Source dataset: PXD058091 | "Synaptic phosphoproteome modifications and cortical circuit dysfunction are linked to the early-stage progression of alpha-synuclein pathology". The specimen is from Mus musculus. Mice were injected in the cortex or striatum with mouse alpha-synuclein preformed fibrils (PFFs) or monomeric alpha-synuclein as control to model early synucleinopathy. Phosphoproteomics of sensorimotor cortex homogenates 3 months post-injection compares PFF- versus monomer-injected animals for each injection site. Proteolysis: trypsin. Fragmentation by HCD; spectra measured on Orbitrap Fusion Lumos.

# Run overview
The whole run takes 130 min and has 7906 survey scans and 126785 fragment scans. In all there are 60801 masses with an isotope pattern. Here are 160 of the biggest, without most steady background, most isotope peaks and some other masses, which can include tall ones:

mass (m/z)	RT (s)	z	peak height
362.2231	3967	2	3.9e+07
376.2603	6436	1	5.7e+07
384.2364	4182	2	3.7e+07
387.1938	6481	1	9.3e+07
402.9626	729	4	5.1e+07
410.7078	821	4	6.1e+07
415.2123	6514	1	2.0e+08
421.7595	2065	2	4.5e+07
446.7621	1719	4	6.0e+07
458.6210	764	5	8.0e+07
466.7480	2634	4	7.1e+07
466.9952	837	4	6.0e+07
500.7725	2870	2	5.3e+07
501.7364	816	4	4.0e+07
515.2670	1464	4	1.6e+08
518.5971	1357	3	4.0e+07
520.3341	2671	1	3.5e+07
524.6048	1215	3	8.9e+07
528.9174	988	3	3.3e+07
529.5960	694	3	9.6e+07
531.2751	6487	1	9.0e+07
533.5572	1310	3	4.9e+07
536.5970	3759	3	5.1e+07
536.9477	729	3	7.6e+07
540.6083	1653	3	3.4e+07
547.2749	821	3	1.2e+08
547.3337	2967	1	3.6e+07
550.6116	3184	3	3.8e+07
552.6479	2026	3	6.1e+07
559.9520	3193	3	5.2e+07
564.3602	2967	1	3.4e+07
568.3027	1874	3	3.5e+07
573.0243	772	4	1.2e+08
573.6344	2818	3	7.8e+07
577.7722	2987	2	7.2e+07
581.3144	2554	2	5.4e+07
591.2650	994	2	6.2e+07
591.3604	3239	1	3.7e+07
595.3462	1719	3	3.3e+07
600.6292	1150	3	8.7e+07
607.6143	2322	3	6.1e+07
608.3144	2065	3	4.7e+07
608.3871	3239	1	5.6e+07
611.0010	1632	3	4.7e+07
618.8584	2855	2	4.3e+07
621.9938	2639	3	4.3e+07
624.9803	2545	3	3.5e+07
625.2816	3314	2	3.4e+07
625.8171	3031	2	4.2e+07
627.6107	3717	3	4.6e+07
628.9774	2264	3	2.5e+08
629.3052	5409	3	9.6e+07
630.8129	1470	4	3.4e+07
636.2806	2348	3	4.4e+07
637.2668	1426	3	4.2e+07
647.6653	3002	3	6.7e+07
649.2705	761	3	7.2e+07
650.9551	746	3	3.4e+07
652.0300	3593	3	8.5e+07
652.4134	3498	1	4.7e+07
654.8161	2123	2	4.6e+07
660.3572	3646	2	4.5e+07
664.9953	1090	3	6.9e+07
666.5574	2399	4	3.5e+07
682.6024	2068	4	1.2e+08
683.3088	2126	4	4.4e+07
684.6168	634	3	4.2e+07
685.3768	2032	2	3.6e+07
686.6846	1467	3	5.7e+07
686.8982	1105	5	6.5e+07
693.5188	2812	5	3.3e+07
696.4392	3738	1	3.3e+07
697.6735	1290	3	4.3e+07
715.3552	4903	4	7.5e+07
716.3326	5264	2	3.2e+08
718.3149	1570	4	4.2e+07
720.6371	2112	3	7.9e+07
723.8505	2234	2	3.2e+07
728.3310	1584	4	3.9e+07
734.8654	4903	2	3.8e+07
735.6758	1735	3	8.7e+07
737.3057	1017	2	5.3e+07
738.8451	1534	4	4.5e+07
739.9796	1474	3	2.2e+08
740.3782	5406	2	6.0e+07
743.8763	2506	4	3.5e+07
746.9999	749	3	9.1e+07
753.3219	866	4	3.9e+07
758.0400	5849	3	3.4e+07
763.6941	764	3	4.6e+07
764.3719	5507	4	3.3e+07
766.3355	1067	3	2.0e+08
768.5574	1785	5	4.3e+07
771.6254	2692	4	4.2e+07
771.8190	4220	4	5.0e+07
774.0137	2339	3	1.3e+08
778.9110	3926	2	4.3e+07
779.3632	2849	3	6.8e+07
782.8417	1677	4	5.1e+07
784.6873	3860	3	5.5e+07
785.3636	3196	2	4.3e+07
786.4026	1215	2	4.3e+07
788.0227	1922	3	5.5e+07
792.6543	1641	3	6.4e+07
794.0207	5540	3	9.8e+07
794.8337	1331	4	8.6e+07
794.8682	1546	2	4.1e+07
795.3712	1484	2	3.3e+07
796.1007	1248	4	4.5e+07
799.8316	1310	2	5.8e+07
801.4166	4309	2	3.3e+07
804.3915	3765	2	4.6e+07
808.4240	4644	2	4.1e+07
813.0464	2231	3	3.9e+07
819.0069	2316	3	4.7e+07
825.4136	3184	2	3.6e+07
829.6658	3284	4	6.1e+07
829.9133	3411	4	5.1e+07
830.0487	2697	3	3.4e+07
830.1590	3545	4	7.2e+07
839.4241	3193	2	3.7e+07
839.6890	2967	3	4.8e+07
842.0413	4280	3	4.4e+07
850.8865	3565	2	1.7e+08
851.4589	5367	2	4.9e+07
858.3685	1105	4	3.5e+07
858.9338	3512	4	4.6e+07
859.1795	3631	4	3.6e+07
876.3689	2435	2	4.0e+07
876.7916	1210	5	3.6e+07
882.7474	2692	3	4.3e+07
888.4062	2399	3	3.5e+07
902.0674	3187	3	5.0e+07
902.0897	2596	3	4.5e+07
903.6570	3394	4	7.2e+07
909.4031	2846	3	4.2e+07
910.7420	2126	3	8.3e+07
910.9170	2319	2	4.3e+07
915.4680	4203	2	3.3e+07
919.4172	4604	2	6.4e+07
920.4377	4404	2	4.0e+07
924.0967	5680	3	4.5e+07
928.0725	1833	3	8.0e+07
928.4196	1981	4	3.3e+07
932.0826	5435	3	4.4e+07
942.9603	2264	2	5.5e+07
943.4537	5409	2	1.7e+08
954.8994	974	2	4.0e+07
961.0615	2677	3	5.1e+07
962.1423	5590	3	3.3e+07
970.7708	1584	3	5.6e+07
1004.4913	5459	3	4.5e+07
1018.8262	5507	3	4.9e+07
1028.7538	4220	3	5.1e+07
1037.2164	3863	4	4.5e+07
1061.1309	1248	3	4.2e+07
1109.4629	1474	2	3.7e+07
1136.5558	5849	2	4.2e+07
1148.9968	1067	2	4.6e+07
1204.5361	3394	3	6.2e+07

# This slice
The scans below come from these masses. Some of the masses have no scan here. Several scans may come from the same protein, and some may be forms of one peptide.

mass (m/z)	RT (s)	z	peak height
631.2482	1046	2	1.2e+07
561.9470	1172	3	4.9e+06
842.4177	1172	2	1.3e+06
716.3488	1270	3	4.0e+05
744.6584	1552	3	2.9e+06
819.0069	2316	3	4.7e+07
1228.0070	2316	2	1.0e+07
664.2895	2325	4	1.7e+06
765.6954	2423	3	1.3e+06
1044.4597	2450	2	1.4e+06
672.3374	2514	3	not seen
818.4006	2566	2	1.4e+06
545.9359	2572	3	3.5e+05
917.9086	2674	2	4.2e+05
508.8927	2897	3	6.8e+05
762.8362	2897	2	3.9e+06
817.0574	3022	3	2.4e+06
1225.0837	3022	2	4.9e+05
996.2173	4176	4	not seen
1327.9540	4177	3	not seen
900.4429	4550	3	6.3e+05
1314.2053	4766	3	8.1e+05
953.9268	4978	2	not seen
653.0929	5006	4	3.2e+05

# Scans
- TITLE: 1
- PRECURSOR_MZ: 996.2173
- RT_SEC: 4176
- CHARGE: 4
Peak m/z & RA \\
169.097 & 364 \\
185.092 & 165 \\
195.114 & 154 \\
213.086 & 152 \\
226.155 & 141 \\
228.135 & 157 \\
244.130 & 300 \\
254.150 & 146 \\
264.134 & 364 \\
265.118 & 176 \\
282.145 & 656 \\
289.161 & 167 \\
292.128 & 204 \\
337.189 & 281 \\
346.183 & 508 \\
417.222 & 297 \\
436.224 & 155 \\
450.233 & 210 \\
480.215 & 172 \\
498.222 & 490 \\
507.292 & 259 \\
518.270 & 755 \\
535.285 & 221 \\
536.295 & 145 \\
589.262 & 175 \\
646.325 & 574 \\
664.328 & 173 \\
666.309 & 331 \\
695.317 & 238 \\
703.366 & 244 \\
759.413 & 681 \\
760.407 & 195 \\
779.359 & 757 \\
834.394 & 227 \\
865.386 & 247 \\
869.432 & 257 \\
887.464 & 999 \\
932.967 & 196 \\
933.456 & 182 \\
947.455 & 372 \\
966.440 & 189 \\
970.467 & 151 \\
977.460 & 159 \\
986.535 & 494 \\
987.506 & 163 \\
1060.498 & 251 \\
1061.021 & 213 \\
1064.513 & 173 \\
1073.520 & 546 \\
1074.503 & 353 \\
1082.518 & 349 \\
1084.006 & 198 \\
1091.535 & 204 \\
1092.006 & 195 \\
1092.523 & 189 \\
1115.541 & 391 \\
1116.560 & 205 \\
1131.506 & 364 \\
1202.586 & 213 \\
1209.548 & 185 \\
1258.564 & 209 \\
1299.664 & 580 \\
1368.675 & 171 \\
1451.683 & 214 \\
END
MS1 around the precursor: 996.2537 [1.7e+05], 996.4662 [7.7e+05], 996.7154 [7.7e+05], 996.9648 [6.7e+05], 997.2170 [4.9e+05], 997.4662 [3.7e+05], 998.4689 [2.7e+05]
Peak identities:
y3 +GGR	289.161
y4 +G	346.183
y5 +A	417.222
y6 +T	518.270
y7 +Q	646.325
y8 +L	759.413
y9 +Q	887.464
y10 +V	986.535
y13 +PSE	1299.664
y22²⁺	1091.535
b2 +QY	292.128
y14-H2O	1368.675
y22-H2O²⁺	1082.518
y25-NH3²⁺	1202.586
b5-NH3	589.262
a2	264.134
int. PGV	254.150
int. SPP	282.145
int. PAPA	337.189
int. PAPPS	450.233
int. PGVED	498.222
int. PPSPGV	535.285
Match: QYLNSPPS(ph)PGVEDPAPAPPSPGVC(cam)TSPSEVQLQTAGGGR, 35% or QYLNSPPSPGVEDPAPAPPSPGVC(cam)TS(ph)PSEVQLQTAGGGR, 25% or QYLNSPPSPGVEDPAPAPPS(ph)PGVC(cam)TSPSEVQLQTAGGGR, 20% or QYLNS(ph)PPSPGVEDPAPAPPSPGVC(cam)TSPSEVQLQTAGGGR, 5% or anything else, 15%
The doubt is over which residue is modified.
Protein: Ankyrin repeat domain 34A (Ankrd34a, B2RW11)

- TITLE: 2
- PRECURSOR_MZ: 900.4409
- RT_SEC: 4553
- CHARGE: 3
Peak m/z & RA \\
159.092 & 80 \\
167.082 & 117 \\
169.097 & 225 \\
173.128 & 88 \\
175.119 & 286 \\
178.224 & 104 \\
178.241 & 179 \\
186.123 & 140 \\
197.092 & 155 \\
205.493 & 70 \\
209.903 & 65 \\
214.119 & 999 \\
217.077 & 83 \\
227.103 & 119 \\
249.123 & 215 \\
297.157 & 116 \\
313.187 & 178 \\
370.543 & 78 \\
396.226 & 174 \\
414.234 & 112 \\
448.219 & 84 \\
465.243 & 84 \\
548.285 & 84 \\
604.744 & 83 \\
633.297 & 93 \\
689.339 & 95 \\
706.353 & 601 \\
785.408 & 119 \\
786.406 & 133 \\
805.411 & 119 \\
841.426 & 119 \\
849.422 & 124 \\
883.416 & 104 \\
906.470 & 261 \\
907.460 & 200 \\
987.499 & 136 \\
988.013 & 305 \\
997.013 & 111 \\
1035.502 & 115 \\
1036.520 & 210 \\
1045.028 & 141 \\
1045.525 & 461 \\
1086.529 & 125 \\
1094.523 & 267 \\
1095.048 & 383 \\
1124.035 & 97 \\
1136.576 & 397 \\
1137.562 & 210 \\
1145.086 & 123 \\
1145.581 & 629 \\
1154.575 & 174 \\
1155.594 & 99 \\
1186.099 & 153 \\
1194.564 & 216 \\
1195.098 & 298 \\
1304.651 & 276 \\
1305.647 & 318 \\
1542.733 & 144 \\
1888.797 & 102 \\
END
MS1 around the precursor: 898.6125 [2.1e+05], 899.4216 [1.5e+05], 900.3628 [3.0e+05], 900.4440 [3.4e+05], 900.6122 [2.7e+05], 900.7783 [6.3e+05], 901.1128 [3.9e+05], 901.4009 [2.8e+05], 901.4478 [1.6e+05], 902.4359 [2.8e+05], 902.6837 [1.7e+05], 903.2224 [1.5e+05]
Peak identities:
y1 +R	175.119
y6	706.353
y7 +V	805.411
y8 +T	906.470
y9 +E	1035.502
y12 +PAT	1304.651
b2 +VN	214.119
b3 +V	313.187
b4 +T	414.234
y18-H3PO4²⁺	987.499
y19-H3PO4²⁺	1045.028
y21-H3PO4²⁺	1145.086
b2-NH3	197.092
b4-H2O	396.226
b19-H3PO4²⁺	997.013
a2	186.123
int. DYIR	548.285
y12+i	1305.647
Match: VNVTVDYIRPAS(ph)PATETVPAFSER, 99%
Protein: Staphylococcal nuclease domain-containing protein 1 (Snd1, Q78PY7)

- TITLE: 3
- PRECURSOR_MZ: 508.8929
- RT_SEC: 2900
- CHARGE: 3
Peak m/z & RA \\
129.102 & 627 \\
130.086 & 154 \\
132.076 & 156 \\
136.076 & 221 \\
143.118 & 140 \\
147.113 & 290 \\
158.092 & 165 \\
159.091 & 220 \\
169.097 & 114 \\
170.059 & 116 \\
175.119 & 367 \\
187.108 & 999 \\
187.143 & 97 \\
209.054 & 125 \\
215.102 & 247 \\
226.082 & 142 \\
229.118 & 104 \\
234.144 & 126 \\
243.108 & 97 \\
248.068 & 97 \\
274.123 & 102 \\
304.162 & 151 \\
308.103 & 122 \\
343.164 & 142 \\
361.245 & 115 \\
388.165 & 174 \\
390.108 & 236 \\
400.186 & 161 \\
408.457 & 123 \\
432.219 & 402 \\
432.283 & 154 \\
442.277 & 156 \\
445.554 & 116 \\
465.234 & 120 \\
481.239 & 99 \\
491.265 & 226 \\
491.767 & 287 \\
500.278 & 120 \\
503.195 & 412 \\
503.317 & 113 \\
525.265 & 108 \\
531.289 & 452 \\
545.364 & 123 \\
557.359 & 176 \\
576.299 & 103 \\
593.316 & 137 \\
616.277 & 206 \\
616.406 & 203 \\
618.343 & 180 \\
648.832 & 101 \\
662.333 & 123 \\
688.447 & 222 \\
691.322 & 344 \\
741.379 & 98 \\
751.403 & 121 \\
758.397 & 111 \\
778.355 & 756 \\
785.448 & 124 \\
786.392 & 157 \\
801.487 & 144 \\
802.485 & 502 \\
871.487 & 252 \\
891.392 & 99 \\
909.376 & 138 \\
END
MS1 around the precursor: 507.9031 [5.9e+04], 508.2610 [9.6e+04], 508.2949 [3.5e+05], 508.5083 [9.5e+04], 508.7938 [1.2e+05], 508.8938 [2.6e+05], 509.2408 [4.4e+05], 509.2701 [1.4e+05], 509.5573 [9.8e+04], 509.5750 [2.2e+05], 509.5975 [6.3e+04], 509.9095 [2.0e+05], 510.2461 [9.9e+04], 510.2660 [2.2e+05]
Peak identities:
y1 +R	175.119
y2 +E	304.162
y3 +Q	432.219
y4 +V	531.289
y5 +C(cam)	691.322
y6 +S	778.355
b2 +LC(cam)	274.123
b3 +N	388.165
b4 +D	503.195
b5 +L	616.277
y1-NH3	158.092
y7-H2O	891.392
int. NDL	343.164
int. C(cam)ND	390.108
Match: LC(cam)NDLMSC(cam)VQER, 99%
Protein: Protein kinase C and casein kinase substrate in neurons protein 1 (Pacsin1, Q61644)

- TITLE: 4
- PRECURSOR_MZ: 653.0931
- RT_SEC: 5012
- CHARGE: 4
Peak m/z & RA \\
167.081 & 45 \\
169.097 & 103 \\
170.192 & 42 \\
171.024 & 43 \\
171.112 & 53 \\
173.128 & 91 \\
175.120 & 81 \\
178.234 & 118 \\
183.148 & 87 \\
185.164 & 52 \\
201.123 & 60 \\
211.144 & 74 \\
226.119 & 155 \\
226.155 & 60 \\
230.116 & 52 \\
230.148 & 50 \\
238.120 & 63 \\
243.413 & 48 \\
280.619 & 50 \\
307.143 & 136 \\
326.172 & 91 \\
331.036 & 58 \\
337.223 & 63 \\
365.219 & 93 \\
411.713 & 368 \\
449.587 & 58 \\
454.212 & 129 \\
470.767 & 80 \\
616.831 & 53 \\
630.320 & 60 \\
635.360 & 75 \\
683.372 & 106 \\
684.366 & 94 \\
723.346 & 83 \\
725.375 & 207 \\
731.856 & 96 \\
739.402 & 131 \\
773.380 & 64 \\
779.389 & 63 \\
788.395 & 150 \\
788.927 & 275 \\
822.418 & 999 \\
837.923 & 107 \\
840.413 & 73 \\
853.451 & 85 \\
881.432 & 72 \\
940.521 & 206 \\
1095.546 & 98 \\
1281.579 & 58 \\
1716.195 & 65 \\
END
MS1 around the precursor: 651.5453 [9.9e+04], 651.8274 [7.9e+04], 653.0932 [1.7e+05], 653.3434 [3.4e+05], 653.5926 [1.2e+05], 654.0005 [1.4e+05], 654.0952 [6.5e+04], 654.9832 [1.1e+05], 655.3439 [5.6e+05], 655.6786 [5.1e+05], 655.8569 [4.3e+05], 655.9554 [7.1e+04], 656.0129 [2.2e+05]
Peak identities:
y2 +C(cam)K	307.143
y3 +F	454.212
y7	822.418
y7²⁺	411.713
b14²⁺	731.856
b15²⁺ +L	788.395
b16²⁺ +V	837.923
b7-H3PO4	683.372
b15-H3PO4²⁺	739.402
b15-H2O²⁺	779.389
int. PA	169.097
int. SL-CO	173.128
int. IP-CO	183.148
int. SL	201.123
int. IP	211.144
int. PQ	226.119
int. KP	226.155
int. TK	230.148
Match: STKPSLS(ph)PGKPQSSLVIPASLFC(cam)K, 60% or STKPS(ph)LSPGKPQSSLVIPASLFC(cam)K, 15% or S(ph)TKPSLSPGKPQSSLVIPASLFC(cam)K, 5% or STKPSLSPGKPQS(ph)SLVIPASLFC(cam)K, 5% or anything else, 15%
The doubt is over which residue is modified.
Protein: Guanylate cyclase soluble subunit alpha-1 (Gucy1a1, Q9ERL9)

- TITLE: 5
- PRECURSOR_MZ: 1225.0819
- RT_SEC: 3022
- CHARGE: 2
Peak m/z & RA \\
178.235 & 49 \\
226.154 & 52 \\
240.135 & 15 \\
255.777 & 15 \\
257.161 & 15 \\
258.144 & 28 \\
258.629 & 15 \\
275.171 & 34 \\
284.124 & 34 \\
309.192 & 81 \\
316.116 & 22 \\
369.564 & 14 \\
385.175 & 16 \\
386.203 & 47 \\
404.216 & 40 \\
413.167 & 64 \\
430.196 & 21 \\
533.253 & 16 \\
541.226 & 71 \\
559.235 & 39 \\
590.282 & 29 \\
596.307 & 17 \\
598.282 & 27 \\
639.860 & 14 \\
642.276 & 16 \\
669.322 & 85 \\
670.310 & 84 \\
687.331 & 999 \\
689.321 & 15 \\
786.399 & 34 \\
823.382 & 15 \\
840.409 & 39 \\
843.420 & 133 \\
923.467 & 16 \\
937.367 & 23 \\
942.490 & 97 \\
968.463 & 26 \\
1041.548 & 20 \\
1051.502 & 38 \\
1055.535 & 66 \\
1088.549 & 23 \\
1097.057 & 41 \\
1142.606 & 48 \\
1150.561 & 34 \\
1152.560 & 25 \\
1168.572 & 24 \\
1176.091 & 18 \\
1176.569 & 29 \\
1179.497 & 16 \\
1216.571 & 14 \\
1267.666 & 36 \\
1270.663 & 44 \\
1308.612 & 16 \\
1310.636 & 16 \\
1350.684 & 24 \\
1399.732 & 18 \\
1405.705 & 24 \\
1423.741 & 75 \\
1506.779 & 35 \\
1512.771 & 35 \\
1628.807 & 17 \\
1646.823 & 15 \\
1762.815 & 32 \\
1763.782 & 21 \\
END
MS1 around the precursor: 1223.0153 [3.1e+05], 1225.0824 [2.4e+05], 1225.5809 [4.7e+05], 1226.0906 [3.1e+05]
Peak identities:
y2 +QK	275.171
y3 +E	404.216
y4 +E	533.253
y5 +G	590.282
y6 +P	687.331
y7 +V	786.399
y8 +G	843.420
y9 +V	942.490
y10 +V	1041.548
y11 +T	1142.606
y13 +GA	1270.663
y15 +LE	1512.771
y20²⁺	1055.535
b8	937.367
b10 +LE	1179.497
b17	1762.815
y2-H2O	257.161
y2-NH3	258.144
y3-H2O	386.203
y6-H2O	669.322
y6-NH3	670.310
y21-H3PO4²⁺	1097.057
b6-H3PO4	596.307
b13-H3PO4	1310.636
b16-H2O²⁺	823.382
precursor-H3PO4²⁺	1176.091
precursor-NH3²⁺	1216.571
int. PK	226.154
int. PGE	284.124
int. GEE	316.116
int. PGEE	413.167
int. PGEEQ	541.226
int. PKEQD	598.282
Match: AST(ph)PKEQDLEGATVVGVPGEEQK, 95%
Protein: Microtubule-associated protein tau (Mapt, P10637)

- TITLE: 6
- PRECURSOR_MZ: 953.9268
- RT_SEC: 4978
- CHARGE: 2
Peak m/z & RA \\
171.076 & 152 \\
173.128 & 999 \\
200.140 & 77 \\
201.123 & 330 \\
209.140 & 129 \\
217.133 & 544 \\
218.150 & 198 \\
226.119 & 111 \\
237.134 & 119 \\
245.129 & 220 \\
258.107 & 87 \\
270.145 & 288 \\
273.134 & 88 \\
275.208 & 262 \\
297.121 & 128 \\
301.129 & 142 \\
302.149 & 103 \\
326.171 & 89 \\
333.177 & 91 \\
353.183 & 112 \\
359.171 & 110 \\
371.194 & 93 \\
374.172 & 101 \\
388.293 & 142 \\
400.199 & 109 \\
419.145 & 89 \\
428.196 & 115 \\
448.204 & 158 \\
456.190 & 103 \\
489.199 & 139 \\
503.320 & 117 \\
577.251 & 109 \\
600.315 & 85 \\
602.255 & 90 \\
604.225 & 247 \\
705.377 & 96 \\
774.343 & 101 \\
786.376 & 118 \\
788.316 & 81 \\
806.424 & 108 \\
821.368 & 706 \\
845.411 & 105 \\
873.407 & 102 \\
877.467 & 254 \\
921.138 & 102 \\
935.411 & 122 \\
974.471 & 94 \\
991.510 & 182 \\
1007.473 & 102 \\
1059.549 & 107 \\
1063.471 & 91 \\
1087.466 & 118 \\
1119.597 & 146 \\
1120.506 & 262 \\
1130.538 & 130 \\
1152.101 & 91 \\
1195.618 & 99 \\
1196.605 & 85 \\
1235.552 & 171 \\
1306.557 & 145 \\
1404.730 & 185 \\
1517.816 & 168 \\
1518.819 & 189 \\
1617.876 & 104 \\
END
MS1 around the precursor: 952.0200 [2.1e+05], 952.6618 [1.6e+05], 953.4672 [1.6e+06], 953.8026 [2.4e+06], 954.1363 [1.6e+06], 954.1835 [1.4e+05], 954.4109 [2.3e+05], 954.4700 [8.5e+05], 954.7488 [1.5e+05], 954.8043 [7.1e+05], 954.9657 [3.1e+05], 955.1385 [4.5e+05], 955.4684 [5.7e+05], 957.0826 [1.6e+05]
Peak identities:
y2 +AK	218.150
y3 +D	333.177
y4 +D	448.204
y5 +E	577.251
y7 +PF	821.368
y8 +N	935.411
y10 +GA	1063.471
b2 +PF	245.129
b3 +G	302.149
b4 +G	359.171
b6 +NE	602.255
y2-H2O	200.140
y2-NH3	201.123
b5-NH3	456.190
a2	217.133
int. PFE	374.172
int. PFED	489.199
int. PFEDD	604.225
Match: PFGGNEANGGANPFEDDAK, 90%
Protein: Protein kinase C and casein kinase substrate in neurons protein 1 (Pacsin1, Q61644)

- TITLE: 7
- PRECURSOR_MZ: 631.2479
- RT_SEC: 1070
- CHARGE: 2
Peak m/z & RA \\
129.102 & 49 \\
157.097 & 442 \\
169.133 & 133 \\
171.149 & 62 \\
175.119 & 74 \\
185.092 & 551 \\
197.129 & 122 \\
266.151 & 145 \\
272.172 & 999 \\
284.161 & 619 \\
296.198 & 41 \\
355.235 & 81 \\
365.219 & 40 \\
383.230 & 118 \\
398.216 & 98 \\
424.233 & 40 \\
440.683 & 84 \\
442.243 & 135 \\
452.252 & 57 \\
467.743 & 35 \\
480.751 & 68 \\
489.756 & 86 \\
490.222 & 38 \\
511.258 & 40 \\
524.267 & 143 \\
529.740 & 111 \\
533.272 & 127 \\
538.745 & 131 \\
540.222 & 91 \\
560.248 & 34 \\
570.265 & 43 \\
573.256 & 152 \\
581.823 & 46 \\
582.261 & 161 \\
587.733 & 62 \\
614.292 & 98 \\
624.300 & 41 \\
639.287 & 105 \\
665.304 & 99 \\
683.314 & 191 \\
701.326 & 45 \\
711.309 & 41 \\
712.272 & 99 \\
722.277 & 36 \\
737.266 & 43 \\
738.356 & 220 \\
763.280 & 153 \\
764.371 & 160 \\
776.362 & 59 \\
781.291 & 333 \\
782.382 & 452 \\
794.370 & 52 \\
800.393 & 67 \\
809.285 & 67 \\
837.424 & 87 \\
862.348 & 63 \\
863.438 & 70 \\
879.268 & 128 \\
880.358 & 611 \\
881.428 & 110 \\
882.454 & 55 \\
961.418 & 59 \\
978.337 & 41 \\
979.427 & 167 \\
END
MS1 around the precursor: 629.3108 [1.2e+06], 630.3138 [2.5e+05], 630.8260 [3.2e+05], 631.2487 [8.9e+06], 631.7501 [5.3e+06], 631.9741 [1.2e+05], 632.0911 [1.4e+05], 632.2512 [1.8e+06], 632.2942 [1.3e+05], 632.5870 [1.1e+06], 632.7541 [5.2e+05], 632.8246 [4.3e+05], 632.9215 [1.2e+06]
Peak identities:
y1 +R	175.119
y2 +P	272.172
y4 +TS(ph)	540.222
y6 +GD	712.272
y7 +S(ph)	879.268
y8 +V	978.337
y10²⁺ +PV	587.733
b2 +SP	185.092
b3 +V	284.161
b4 +V	383.230
b7 +S(ph)GD	722.277
y4-H3PO4	442.243
y6-H3PO4	614.292
y7-H3PO4	781.291
y8-H3PO4	880.358
y8-H3PO4²⁺	440.683
y9-H3PO4	979.427
y9-H3PO4²⁺	490.222
y10-H3PO4²⁺	538.745
b3-H2O	266.151
b4-H2O	365.219
b5-H3PO4	452.252
b7-H3PO4	624.300
a2	157.097
a4	355.235
precursor-H3PO4²⁺	582.261
int. PV-CO	169.133
int. PV	197.129
int. PVV	296.198
Match: SPVVS(ph)GDTS(ph)PR, 95%
Protein: Microtubule-associated protein tau (Mapt, P10637)

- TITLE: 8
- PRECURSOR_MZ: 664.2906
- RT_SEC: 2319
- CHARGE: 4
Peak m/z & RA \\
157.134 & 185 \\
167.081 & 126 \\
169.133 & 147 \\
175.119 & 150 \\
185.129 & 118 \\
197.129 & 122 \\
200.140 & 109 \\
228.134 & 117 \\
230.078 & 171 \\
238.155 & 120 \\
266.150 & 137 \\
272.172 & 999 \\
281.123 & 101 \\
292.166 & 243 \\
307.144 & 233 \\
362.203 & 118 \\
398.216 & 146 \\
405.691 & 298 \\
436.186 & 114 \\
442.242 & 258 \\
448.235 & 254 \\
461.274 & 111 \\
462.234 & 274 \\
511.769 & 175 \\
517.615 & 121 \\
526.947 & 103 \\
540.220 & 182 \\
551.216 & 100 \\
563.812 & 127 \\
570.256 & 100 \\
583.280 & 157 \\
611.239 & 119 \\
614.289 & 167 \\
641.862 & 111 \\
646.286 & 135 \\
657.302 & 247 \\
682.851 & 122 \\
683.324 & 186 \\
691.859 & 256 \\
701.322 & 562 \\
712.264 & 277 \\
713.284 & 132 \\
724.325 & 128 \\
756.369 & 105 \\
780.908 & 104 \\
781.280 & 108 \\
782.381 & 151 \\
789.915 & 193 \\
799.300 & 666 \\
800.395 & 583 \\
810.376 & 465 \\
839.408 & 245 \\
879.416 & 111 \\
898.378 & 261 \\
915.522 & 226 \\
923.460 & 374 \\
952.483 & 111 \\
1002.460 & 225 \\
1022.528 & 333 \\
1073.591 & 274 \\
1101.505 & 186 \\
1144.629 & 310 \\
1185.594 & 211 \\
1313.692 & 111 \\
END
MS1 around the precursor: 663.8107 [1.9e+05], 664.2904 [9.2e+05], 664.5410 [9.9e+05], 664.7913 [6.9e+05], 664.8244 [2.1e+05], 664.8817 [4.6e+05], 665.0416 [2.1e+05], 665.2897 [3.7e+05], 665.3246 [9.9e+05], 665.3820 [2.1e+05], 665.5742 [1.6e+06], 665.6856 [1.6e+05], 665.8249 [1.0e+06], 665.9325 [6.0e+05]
Relative to scan 7, the neutral mass is about 1392.65 Da heavier. Recurring here: scan 7's y1, y2, y4 and y6.
Peak identities:
y1 +R	175.119
y2 +P	272.172
y4 +TS(ph)	540.220
y6 +GD	712.264
y7 +S	799.300
b2 +AK	200.140
b8	810.376
b8²⁺	405.691
b9 +I	923.460
b9²⁺	462.234
b10 +V	1022.528
b10²⁺	511.769
y4-H3PO4	442.242
y6-H3PO4	614.289
y7-H3PO4	701.322
y8-H3PO4	800.395
a8	782.381
int. PV-CO	169.133
int. PV	197.129
Match: AKTDHGAEIVY(ph)KS(ph)PVVSGDTS(ph)PR, 80% or AKTDHGAEIVY(ph)KS(ph)PVVSGDT(ph)SPR, 10%
The doubt is over which residue is modified.
Protein: Microtubule-associated protein tau (Mapt, P10637)

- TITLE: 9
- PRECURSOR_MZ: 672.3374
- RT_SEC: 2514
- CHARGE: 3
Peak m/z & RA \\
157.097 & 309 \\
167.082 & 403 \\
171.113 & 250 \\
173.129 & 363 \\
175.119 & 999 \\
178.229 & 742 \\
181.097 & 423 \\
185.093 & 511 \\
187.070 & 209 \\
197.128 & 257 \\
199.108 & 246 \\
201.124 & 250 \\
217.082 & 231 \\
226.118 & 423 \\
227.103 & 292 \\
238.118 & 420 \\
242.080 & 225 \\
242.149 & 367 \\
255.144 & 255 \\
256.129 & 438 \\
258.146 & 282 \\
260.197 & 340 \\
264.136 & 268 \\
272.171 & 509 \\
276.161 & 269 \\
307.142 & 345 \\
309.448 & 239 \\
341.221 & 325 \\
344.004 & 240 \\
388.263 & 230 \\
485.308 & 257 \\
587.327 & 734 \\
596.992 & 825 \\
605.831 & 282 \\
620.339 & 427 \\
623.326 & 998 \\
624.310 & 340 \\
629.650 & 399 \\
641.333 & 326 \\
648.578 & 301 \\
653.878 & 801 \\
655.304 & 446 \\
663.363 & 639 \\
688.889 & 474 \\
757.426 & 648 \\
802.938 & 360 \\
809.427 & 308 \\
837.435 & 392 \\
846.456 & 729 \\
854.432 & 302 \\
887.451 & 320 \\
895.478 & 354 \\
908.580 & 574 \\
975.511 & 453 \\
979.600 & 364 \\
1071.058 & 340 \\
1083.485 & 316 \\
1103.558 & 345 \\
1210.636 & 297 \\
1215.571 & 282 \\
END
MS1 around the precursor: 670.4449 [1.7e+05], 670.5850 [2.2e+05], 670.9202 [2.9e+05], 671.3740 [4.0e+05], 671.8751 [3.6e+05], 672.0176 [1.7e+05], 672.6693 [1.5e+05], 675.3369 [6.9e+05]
Peak identities:
y2 +IK	260.197
y4 +PQ	485.308
y9	979.600
y12²⁺ +PTE	653.878
y18³⁺	629.650
b3 +GAP	226.118
y16-H3PO4²⁺	802.938
y17-H3PO4²⁺	846.456
Match: GAPSASAS(ph)PTEAGPLRPQIK, 60% or GAPSAS(ph)ASPTEAGPLRPQIK, 30%
The doubt is over which residue is modified.
Protein: Transcription factor SOX-8 (Sox8, Q04886)

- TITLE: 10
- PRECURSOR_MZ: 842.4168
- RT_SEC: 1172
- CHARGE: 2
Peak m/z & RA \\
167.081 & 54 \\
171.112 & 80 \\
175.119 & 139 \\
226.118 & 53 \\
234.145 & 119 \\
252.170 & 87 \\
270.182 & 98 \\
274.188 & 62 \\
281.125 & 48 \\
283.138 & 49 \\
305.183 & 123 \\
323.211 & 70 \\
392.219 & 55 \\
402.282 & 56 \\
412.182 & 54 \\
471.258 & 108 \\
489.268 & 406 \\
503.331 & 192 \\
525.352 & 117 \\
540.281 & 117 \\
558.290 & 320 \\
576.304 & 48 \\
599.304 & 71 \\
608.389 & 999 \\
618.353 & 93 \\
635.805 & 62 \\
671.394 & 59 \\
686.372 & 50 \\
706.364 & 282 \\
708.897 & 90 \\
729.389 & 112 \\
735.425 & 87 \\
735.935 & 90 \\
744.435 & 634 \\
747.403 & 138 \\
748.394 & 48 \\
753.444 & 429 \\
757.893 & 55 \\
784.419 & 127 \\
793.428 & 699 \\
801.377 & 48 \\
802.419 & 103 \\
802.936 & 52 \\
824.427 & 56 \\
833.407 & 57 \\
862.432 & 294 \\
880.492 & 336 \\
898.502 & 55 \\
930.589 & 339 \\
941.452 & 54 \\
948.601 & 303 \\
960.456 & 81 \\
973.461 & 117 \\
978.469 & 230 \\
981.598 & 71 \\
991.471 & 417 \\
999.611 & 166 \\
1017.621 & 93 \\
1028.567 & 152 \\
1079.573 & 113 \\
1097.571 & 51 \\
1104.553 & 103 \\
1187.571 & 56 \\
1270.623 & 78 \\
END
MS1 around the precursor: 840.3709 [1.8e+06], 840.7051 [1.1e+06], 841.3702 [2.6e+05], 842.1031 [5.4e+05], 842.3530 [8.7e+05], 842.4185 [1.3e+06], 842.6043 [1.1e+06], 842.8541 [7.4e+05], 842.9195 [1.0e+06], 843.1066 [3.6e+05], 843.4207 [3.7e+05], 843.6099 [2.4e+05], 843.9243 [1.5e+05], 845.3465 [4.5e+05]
Peak identities:
y2 +SK	234.145
y3 +A	305.183
y4 +S	392.219
y5 +P	489.268
y9	978.469
b2 +VA	171.112
b3 +V	270.182
b5 +VR	525.352
b6 +T(ph)	706.364
b9 +PPK	1028.567
y5-H2O	471.258
y6-H3PO4	558.290
y9-H3PO4	880.492
y9-H2O	960.456
b3-H2O	252.170
b6-H3PO4	608.389
b9-H3PO4	930.589
precursor-H3PO4²⁺	793.428
precursor-H2O²⁺	833.407
int. PPK	323.211
Match: VAVVRT(ph)PPKS(ph)PSASK, 95%
Protein: Microtubule-associated protein tau (Mapt, P10637)

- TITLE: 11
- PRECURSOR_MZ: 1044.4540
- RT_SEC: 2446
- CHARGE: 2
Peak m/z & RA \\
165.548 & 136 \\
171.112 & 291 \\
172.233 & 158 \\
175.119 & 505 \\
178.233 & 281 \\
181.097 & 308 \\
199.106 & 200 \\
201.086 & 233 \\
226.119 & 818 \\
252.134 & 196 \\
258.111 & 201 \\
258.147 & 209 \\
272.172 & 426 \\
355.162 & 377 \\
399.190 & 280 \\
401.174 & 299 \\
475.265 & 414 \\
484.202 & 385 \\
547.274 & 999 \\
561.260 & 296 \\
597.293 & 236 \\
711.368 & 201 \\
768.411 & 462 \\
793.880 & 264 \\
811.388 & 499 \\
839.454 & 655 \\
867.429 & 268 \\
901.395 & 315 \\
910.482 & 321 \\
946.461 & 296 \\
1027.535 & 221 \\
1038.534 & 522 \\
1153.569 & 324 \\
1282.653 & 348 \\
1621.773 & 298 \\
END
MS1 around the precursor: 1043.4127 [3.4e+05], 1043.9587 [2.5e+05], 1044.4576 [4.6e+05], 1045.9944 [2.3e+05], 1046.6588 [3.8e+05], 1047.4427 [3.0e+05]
Peak identities:
y1 +R	175.119
y4 +TQA	475.265
y7 +GHV	768.411
y8 +A	839.454
y9 +A	910.482
y10 +Q	1038.534
y11 +D	1153.569
y15	1621.773
y15²⁺	811.388
b2 +IG	171.112
a3	258.147
Match: IGDT(ph)PNQEDQAAGHVTQAR, 90%
Protein: a variant or close relative of Microtubule-associated protein tau (Mapt, P10637)

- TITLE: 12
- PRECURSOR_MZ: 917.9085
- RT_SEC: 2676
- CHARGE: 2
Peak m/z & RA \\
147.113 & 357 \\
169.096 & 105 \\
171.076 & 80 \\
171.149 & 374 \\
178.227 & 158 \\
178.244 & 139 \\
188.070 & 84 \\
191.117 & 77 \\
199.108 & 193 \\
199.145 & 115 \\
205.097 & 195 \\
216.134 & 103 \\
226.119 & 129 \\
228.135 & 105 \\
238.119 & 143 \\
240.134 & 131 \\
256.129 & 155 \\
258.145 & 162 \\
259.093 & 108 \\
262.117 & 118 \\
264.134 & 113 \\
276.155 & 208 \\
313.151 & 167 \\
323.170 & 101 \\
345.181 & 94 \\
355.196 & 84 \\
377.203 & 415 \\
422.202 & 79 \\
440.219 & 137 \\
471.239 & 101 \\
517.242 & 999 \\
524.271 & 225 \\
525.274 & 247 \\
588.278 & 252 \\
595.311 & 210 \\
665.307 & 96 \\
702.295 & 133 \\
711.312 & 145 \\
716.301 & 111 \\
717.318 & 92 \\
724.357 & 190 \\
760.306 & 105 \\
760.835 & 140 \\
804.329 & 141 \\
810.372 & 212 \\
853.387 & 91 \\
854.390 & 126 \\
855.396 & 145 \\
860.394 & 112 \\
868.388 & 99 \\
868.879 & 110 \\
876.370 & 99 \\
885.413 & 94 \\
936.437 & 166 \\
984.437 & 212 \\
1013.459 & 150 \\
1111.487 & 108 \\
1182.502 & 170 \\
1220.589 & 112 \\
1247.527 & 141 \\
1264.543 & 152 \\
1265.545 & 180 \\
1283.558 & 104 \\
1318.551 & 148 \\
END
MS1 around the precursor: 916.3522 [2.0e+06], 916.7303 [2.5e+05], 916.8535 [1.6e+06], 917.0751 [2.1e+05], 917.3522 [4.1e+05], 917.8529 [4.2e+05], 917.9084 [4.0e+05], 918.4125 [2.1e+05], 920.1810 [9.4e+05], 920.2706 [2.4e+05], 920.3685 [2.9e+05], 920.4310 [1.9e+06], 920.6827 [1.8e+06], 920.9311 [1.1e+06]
Peak identities:
y1 +W	205.097
y2 +G	262.117
y5 +PTG	517.242
y6 +A	588.278
y7 +E	717.318
y10 +PQA	1013.459
b2 +KS	216.134
b12	1247.527
b13 +A	1318.551
b2-NH3	199.108
b8-H3PO4	724.357
b8-H2O	804.329
b13-H3PO4	1220.589
int. PAS-H2O	238.119
int. PAS	256.129
int. PTGG	313.151
Match: KSSPPASS(ph)PQAEAPTGGW, 40% or KSS(ph)PPASSPQAEAPTGGW, 35% or KSSPPAS(ph)SPQAEAPTGGW, 15%
The doubt is over which residue is modified.
Protein: G protein-coupled receptor kinase (GRK6, O70296)

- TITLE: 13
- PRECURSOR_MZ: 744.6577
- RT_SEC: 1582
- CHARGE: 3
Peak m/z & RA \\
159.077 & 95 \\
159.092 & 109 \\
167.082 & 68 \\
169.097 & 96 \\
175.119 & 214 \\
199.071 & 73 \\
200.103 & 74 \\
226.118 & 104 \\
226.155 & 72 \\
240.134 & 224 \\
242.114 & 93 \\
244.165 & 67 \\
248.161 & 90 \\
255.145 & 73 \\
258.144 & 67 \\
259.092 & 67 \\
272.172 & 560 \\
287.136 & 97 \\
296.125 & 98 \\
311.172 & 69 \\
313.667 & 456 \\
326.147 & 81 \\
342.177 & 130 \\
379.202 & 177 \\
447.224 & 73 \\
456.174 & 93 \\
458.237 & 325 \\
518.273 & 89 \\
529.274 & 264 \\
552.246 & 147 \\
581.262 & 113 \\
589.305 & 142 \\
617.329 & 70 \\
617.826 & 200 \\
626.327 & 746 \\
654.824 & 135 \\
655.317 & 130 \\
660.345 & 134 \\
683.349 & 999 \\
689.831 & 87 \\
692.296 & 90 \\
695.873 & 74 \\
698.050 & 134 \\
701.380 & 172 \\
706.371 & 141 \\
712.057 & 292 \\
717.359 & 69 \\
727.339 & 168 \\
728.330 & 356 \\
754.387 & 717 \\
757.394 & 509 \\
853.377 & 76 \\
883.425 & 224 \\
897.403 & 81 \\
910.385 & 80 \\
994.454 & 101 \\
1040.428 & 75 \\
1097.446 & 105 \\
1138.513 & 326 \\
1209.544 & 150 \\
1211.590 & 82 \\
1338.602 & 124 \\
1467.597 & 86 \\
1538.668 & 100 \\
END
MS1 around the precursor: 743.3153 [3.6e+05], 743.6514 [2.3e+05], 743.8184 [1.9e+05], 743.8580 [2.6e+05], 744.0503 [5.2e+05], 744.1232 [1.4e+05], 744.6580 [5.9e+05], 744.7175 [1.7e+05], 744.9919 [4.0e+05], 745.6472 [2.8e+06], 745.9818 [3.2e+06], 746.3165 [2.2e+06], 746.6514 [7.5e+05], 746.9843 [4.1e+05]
Peak identities:
y1 +R	175.119
y4 +SGQ	447.224
y5 +A	518.273
y6 +A	589.305
y7 +A	660.345
y8 +P	757.394
y8²⁺	379.202
y13	1211.590
y14²⁺ +P	654.824
b2 +AS	159.077
b3 +V	258.144
b3-H2O	240.134
b4-H2O	311.172
Match: ASVASDPES(ph)PPGGNEPAAASGQR, 75% or ASVAS(ph)DPESPPGGNEPAAASGQR, 15%
The doubt is over which residue is modified.
Protein: mRNA cap guanine-N(7) methyltransferase (Rnmt, Q9D0L8)

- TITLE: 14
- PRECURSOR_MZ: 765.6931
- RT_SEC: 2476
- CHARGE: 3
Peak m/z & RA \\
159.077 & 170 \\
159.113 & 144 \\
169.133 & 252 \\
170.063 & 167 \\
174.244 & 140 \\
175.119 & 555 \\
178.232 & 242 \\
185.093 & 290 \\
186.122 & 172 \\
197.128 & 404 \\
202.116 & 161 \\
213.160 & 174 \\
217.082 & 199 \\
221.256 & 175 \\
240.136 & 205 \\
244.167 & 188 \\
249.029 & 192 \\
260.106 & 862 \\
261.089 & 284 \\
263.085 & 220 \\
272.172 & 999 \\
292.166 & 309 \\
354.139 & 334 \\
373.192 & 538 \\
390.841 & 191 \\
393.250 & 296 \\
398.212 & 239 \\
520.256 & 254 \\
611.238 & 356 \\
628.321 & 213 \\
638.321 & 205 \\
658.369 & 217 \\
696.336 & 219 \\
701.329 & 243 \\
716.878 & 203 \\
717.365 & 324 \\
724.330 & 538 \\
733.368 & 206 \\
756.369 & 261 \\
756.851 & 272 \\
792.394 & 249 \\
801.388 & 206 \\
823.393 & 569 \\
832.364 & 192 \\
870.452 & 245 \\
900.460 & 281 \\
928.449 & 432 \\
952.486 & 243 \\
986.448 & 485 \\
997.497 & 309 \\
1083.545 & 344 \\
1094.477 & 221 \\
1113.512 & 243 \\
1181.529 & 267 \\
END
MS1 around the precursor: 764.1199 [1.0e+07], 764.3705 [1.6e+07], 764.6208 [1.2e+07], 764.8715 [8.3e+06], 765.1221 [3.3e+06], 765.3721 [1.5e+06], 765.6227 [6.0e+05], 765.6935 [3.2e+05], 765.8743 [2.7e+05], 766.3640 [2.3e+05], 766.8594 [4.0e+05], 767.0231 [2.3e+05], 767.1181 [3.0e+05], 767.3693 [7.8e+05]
Peak identities:
y1 +R	175.119
y2 +P	272.172
y10	1094.477
y11 +S	1181.529
b2 +TD	217.082
b3 +H	354.139
b6 +GAE	611.238
b7 +I	724.330
b8 +V	823.393
b9 +Y	986.448
b15²⁺	792.394
y7-H3PO4	701.329
y11-H3PO4	1083.545
Match: TDHGAEIVYKSPVVSGDTS(ph)PR, 60% or TDHGAEIVYKSPVVS(ph)GDTSPR, 30% or TDHGAEIVYKSPVVSGDT(ph)SPR, 5%
The doubt is over which residue is modified.
Protein: Microtubule-associated protein tau (Mapt, P10637)

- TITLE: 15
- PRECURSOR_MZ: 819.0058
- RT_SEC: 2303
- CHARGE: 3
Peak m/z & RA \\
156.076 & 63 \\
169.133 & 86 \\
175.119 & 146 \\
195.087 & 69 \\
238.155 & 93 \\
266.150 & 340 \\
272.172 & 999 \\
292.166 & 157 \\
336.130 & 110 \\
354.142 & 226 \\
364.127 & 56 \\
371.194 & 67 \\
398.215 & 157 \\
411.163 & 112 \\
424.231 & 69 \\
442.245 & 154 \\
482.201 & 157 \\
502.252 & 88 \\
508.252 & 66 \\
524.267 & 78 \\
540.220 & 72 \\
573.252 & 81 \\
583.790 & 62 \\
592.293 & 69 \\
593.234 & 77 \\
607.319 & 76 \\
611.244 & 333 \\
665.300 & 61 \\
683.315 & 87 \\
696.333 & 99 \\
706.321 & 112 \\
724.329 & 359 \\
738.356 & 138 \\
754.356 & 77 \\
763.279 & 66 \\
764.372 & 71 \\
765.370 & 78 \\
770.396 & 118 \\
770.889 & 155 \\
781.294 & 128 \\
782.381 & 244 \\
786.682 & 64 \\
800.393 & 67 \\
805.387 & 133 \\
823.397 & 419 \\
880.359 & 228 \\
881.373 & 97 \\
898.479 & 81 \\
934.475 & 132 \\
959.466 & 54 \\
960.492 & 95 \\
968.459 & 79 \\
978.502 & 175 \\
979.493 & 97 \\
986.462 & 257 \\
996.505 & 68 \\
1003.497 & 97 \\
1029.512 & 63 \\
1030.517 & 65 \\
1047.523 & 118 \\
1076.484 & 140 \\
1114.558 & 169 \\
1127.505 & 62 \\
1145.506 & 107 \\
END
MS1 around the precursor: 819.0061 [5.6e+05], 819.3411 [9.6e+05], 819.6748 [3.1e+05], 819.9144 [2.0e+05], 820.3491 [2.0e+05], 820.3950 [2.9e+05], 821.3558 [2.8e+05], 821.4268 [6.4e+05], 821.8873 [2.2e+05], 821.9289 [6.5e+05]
Relative to scan 7, the neutral mass is about 1193.51 Da heavier. Recurring here: that scan's y1, y2 and y4.
Peak identities:
y1 +R	175.119
y2 +P	272.172
y4 +TS(ph)	540.220
b3 +TDH	354.142
b4 +G	411.163
b5 +A	482.201
b6 +E	611.244
b7 +I	724.329
b8 +V	823.397
b9 +Y	986.462
b10 +K	1114.558
y4-H3PO4	442.245
y7-H3PO4	781.294
y8-H3PO4	880.359
y10-H3PO4	1076.484
b3-H2O	336.130
b6-H2O	593.234
b7-H2O	706.321
b8-H2O	805.387
b9-H2O	968.459
b11-H3PO4²⁺	592.293
a7	696.333
int. HG	195.087
int. YK	292.166
int. S(ph)PV	364.127
int. GAEI	371.194
Match: TDHGAEIVYKS(ph)PVVS(ph)GDTS(ph)PR, 90% or TDHGAEIVYKS(ph)PVVS(ph)GDT(ph)SPR, 5%
The doubt is over which residue is modified.
Protein: Microtubule-associated protein tau (Mapt, P10637)

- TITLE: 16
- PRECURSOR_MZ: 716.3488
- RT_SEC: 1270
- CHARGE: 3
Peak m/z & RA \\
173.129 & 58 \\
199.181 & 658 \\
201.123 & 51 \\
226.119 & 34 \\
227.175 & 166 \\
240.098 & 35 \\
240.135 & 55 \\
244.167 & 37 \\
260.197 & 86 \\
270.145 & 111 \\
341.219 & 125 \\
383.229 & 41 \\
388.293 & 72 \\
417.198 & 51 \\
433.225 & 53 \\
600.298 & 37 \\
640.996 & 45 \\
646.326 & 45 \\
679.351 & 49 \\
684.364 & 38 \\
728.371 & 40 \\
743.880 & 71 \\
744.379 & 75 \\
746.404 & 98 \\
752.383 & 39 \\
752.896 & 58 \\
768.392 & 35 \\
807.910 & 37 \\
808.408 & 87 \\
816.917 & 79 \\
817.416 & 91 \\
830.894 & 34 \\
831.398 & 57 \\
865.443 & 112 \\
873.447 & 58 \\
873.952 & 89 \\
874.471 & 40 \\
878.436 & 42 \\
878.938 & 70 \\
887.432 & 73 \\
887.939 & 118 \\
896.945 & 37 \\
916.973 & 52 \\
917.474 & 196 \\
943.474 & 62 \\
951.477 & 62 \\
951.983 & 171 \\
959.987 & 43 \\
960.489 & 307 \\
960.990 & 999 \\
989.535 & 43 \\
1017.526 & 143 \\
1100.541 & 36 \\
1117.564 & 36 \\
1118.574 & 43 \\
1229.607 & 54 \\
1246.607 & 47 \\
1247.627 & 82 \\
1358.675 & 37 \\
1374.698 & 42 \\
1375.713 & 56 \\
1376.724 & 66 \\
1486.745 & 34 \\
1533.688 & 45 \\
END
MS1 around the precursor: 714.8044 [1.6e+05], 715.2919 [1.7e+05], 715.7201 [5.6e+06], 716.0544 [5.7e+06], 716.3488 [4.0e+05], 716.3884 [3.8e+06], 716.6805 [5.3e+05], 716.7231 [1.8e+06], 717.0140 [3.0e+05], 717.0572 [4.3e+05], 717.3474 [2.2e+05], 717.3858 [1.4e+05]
Peak identities:
y2 +PK	244.167
y3 +P	341.219
y8	768.392
y9 +P	865.443
y9²⁺	433.225
y14-H3PO4²⁺	679.351
b19-H3PO4²⁺	951.983
Match: IPAKTT(ph)PSPKT(ph)PPGSGEPPK, 35% or IPAKT(ph)TPSPKT(ph)PPGSGEPPK, 20% or IPAKTT(ph)PS(ph)PKTPPGSGEPPK, 15% or IPAKTTPS(ph)PKT(ph)PPGSGEPPK, 10% or anything else, 20%
The doubt is over which residue is modified.
Protein: Microtubule-associated protein tau (Mapt, P10637), if the peptide is right

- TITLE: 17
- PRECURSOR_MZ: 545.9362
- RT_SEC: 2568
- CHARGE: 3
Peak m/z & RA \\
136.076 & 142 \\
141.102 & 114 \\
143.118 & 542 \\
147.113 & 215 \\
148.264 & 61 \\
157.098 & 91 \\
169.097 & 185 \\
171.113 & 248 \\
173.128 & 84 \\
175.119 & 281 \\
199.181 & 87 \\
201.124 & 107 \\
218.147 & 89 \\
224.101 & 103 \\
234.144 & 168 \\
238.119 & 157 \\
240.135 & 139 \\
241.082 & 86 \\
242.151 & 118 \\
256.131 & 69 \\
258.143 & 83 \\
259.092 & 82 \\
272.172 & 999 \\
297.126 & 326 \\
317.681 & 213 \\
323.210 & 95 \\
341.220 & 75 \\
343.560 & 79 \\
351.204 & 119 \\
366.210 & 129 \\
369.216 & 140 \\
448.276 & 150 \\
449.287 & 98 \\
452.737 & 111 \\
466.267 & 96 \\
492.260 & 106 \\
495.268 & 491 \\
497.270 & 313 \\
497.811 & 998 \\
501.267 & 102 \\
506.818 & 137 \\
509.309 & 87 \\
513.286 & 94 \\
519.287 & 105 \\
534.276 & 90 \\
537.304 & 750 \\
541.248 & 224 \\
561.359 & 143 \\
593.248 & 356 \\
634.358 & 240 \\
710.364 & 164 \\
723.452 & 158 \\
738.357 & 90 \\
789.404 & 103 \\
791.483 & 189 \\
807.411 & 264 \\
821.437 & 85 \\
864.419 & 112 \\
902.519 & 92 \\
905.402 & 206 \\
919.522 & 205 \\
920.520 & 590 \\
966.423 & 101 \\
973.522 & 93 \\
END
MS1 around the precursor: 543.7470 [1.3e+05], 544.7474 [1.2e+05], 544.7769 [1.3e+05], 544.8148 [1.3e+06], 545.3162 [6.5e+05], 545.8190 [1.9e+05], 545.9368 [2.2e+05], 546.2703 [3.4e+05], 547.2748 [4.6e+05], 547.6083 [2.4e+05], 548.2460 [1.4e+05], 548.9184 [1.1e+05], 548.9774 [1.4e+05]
Peak identities:
y1 +R	175.119
y2 +P	272.172
y5 +PGS(ph)	593.248
y5²⁺	297.126
y9	905.402
b2 +AP	169.097
b3 +S	256.131
b4 +L	369.216
b5 +P	466.267
b6 +A	537.304
b7 +P	634.358
y5-H3PO4	495.268
y8-H3PO4	710.364
y9-H3PO4	807.411
y10-H3PO4²⁺	452.737
y11-H3PO4²⁺	501.267
y11-H2O²⁺	541.248
b3-H2O	238.119
b4-H2O	351.204
b6-H2O	519.287
a2	141.102
a4	341.220
a6	509.309
int. SL-CO	173.128
int. SL	201.124
Match: APSLPAPPPSGAPGS(ph)PR, 98%
Protein: Ankyrin repeat domain 34A (Ankrd34a, B2RW11)

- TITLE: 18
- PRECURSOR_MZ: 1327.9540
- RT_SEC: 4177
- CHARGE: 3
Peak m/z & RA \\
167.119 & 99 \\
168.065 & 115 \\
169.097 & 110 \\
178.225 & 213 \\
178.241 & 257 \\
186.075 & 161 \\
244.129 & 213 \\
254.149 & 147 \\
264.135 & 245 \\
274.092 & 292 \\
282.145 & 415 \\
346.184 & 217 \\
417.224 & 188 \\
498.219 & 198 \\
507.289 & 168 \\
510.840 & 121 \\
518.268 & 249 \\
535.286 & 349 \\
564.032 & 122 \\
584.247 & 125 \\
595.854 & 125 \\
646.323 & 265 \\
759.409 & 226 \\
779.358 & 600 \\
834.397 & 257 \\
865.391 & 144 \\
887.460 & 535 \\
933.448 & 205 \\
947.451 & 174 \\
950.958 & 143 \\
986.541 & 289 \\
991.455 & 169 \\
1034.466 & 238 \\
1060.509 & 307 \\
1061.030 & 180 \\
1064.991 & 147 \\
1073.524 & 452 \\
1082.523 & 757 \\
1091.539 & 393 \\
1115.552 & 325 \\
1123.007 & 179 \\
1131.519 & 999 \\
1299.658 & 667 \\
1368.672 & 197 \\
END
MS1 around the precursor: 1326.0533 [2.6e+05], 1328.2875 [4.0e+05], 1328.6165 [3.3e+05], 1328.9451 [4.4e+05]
Peak identities:
y4	346.184
y5 +A	417.224
y6 +T	518.268
y7 +Q	646.323
y8 +L	759.409
y9 +Q	887.460
y10 +V	986.541
y13 +PSE	1299.658
y20²⁺	1034.466
y22²⁺ +PP	1131.519
y14-H3PO4	1368.672
y22-H3PO4²⁺	1082.523
y22-NH3²⁺	1123.007
a2	264.135
int. PA	169.097
int. PGV	254.149
int. SPP	282.145
int. PGVED	498.219
int. PPSPGV	535.286
Match: QYLNSPPSPGVEDPAPAPPSPGVC(cam)TS(ph)PSEVQLQTAGGGR, 75% or QYLNSPPSPGVEDPAPAPPS(ph)PGVC(cam)TSPSEVQLQTAGGGR, 5% or anything else, 20%
The doubt is over which residue is modified.
Protein: Ankyrin repeat domain 34A (Ankrd34a, B2RW11), if the peptide is right

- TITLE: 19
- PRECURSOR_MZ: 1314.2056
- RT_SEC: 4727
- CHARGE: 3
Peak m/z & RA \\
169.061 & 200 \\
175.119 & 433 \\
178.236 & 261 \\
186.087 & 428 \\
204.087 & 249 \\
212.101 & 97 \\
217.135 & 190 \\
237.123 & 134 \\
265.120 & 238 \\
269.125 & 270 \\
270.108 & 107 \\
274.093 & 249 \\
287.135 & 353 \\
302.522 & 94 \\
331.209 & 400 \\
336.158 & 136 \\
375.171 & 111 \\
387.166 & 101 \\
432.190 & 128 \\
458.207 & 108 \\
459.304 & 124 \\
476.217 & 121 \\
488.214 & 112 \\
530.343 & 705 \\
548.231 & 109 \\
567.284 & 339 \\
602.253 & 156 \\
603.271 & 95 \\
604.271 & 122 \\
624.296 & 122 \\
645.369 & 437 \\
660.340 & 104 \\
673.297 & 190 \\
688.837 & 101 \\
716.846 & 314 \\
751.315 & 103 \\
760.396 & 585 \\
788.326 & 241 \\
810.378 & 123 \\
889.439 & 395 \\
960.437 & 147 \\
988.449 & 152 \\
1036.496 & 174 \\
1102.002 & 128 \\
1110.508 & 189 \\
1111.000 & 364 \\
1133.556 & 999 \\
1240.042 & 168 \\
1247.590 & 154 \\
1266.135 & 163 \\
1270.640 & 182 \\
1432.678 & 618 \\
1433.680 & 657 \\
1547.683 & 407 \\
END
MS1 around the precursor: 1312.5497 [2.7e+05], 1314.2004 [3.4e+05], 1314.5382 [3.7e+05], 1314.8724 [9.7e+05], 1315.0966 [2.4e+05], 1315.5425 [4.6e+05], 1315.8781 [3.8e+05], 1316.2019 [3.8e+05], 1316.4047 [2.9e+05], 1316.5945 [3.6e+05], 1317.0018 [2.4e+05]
Peak identities:
y1 +R	175.119
y3 +GV	331.209
y4 +K	459.304
y5 +A	530.343
y6 +D	645.369
y7 +D	760.396
y8 +E	889.439
y9 +F	1036.496
y10 +P	1133.556
y10²⁺	567.284
y11 +N	1247.590
y11²⁺	624.296
y14 +GGA	1432.678
y14²⁺	716.846
y20²⁺	988.449
y22²⁺ +PF	1110.508
b2 +GQ	186.087
b3 +T	287.135
b7	751.315
y22-NH3²⁺	1102.002
b2-NH3	169.061
b3-H2O	269.125
b3-NH3	270.108
b4-H2O	432.190
b6-H2O	604.271
int. NP	212.101
int. TY-CO	237.123
int. TY	265.120
int. TYA	336.158
int. ATEW	488.214
int. PFGGNE	602.253
y22²⁺+i	1111.000
y14+i	1433.680
Match: GQTYATEWS(ph)DDESGNPFGGNEAN(deam)GGANPFEDDAKGVR, 85% or anything else, 15%
Protein: Protein kinase C and casein kinase substrate in neurons protein 1 (Pacsin1, Q61644)

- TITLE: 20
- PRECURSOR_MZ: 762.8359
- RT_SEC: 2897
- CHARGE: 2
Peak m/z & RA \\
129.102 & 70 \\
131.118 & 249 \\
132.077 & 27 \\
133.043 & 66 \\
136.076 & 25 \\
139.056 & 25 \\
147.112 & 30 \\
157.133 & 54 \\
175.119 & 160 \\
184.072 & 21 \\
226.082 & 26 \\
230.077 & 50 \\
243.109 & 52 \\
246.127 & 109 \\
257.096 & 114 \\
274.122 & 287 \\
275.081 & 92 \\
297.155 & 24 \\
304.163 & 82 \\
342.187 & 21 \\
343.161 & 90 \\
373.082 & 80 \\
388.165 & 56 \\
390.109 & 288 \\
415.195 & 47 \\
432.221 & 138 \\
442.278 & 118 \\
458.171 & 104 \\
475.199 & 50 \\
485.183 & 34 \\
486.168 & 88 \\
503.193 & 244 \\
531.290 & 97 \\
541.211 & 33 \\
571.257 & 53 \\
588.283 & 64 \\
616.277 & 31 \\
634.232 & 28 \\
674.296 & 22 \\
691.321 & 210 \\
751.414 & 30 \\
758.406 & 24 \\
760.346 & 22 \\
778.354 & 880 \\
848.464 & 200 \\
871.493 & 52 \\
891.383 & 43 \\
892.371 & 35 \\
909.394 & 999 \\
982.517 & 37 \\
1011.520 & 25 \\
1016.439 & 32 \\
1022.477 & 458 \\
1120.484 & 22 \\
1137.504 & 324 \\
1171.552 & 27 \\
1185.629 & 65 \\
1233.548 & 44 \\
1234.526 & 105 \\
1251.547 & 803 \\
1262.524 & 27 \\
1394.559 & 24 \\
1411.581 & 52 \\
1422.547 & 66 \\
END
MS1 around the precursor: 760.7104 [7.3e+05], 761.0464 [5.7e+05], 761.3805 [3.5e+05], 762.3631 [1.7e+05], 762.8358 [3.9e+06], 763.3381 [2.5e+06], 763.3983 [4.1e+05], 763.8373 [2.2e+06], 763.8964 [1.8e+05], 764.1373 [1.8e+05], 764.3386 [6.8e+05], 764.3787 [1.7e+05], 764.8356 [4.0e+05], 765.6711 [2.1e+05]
Same neutral mass as scan 3, at another charge and at about the same time. The peaks in common include that scan's b4, b5, y1, y2, y3, y4, y5 and y6.
Peak identities:
y1 +R	175.119
y2 +E	304.163
y3 +Q	432.221
y4 +V	531.290
y5 +C(cam)	691.321
y6 +S	778.354
y7 +M	909.394
y8 +L	1022.477
y9 +D	1137.504
y10 +N	1251.547
y11 +C(cam)	1411.581
b2 +LC(cam)	274.122
b3 +N	388.165
b4 +D	503.193
b5 +L	616.277
y3-NH3	415.195
y5-NH3	674.296
y6-H2O	760.346
y7-H2O	891.383
y7-NH3	892.371
y9-NH3	1120.484
y10-H2O	1233.548
y10-NH3	1234.526
y11-NH3	1394.559
b4-H2O	485.183
b4-NH3	486.168
a2	246.127
a4	475.199
a5	588.283
int. ND	230.077
int. C(cam)N	275.081
int. NDL	343.161
int. C(cam)ND	390.109
imm C(cam)	133.043
Match: LC(cam)NDLMSC(cam)VQER, 99%
Protein: Protein kinase C and casein kinase substrate in neurons protein 1 (Pacsin1, Q61644)

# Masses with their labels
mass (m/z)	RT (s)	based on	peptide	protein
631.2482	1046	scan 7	SPVVS(ph)GDTS(ph)PR	Mapt
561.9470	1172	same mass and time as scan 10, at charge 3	VAVVRT(ph)PPKS(ph)PSASK	Mapt
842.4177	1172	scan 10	VAVVRT(ph)PPKS(ph)PSASK	Mapt
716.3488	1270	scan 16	IPAKTT(ph)PSPKT(ph)PPGSGEPPK (only a guess)	Mapt, if the peptide is right
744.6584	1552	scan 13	ASVASDPES(ph)PPGGNEPAAASGQR (site uncertain)	Rnmt
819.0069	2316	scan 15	TDHGAEIVYKS(ph)PVVS(ph)GDTS(ph)PR (site uncertain)	Mapt
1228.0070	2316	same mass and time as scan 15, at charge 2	TDHGAEIVYKS(ph)PVVS(ph)GDTS(ph)PR (site uncertain)	Mapt
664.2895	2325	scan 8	AKTDHGAEIVY(ph)KS(ph)PVVSGDTS(ph)PR (site uncertain)	Mapt
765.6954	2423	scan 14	TDHGAEIVYKSPVVSGDTS(ph)PR (site uncertain)	Mapt
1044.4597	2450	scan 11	IGDT(ph)PNQEDQAAGHVTQAR	a variant or close relative of Mapt
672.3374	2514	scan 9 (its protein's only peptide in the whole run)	GAPSASAS(ph)PTEAGPLRPQIK (site uncertain)	Sox8 (rests on one peptide)
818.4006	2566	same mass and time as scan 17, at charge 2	APSLPAPPPSGAPGS(ph)PR	Ankrd34a
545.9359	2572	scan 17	APSLPAPPPSGAPGS(ph)PR	Ankrd34a
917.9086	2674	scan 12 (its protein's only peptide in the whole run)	KSSPPASS(ph)PQAEAPTGGW (site uncertain)	GRK6 (rests on one peptide)
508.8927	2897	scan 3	LC(cam)NDLMSC(cam)VQER	Pacsin1
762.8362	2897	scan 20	LC(cam)NDLMSC(cam)VQER	Pacsin1
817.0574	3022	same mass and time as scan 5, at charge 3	AST(ph)PKEQDLEGATVVGVPGEEQK	Mapt
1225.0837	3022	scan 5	AST(ph)PKEQDLEGATVVGVPGEEQK	Mapt
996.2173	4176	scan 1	QYLNSPPS(ph)PGVEDPAPAPPSPGVC(cam)TSPSEVQLQTAGGGR (site uncertain)	Ankrd34a
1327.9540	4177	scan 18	QYLNSPPSPGVEDPAPAPPSPGVC(cam)TS(ph)PSEVQLQTAGGGR (uncertain)	Ankrd34a, if the peptide is right
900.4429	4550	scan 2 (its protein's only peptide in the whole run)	VNVTVDYIRPAS(ph)PATETVPAFSER	Snd1 (rests on one peptide)
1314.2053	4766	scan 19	GQTYATEWS(ph)DDESGNPFGGNEAN(deam)GGANPFEDDAKGVR	Pacsin1
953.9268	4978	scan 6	PFGGNEANGGANPFEDDAK	Pacsin1
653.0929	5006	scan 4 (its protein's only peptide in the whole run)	STKPSLS(ph)PGKPQSSLVIPASLFC(cam)K (site uncertain)	Gucy1a1 (rests on one peptide)

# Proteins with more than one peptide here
- Scans 1 and 17: 2 peptides of Ankyrin repeat domain 34A (Ankrd34a, B2RW11). These scans cover residues 158-196 and 446-462 of its 495 residues. Scan 18 may belong here too.
- Scans 3, 6, 19 and 20: 3 peptides of Protein kinase C and casein kinase substrate in neurons protein 1 (Pacsin1, Q61644). These scans cover residues 35-46 and 350-386 of its 441 residues.
- Scans 5, 7, 8, 10, 11, 14 and 15: 6 peptides of Microtubule-associated protein tau (Mapt, P10637) or of its close relatives. Scan 16 may belong here too.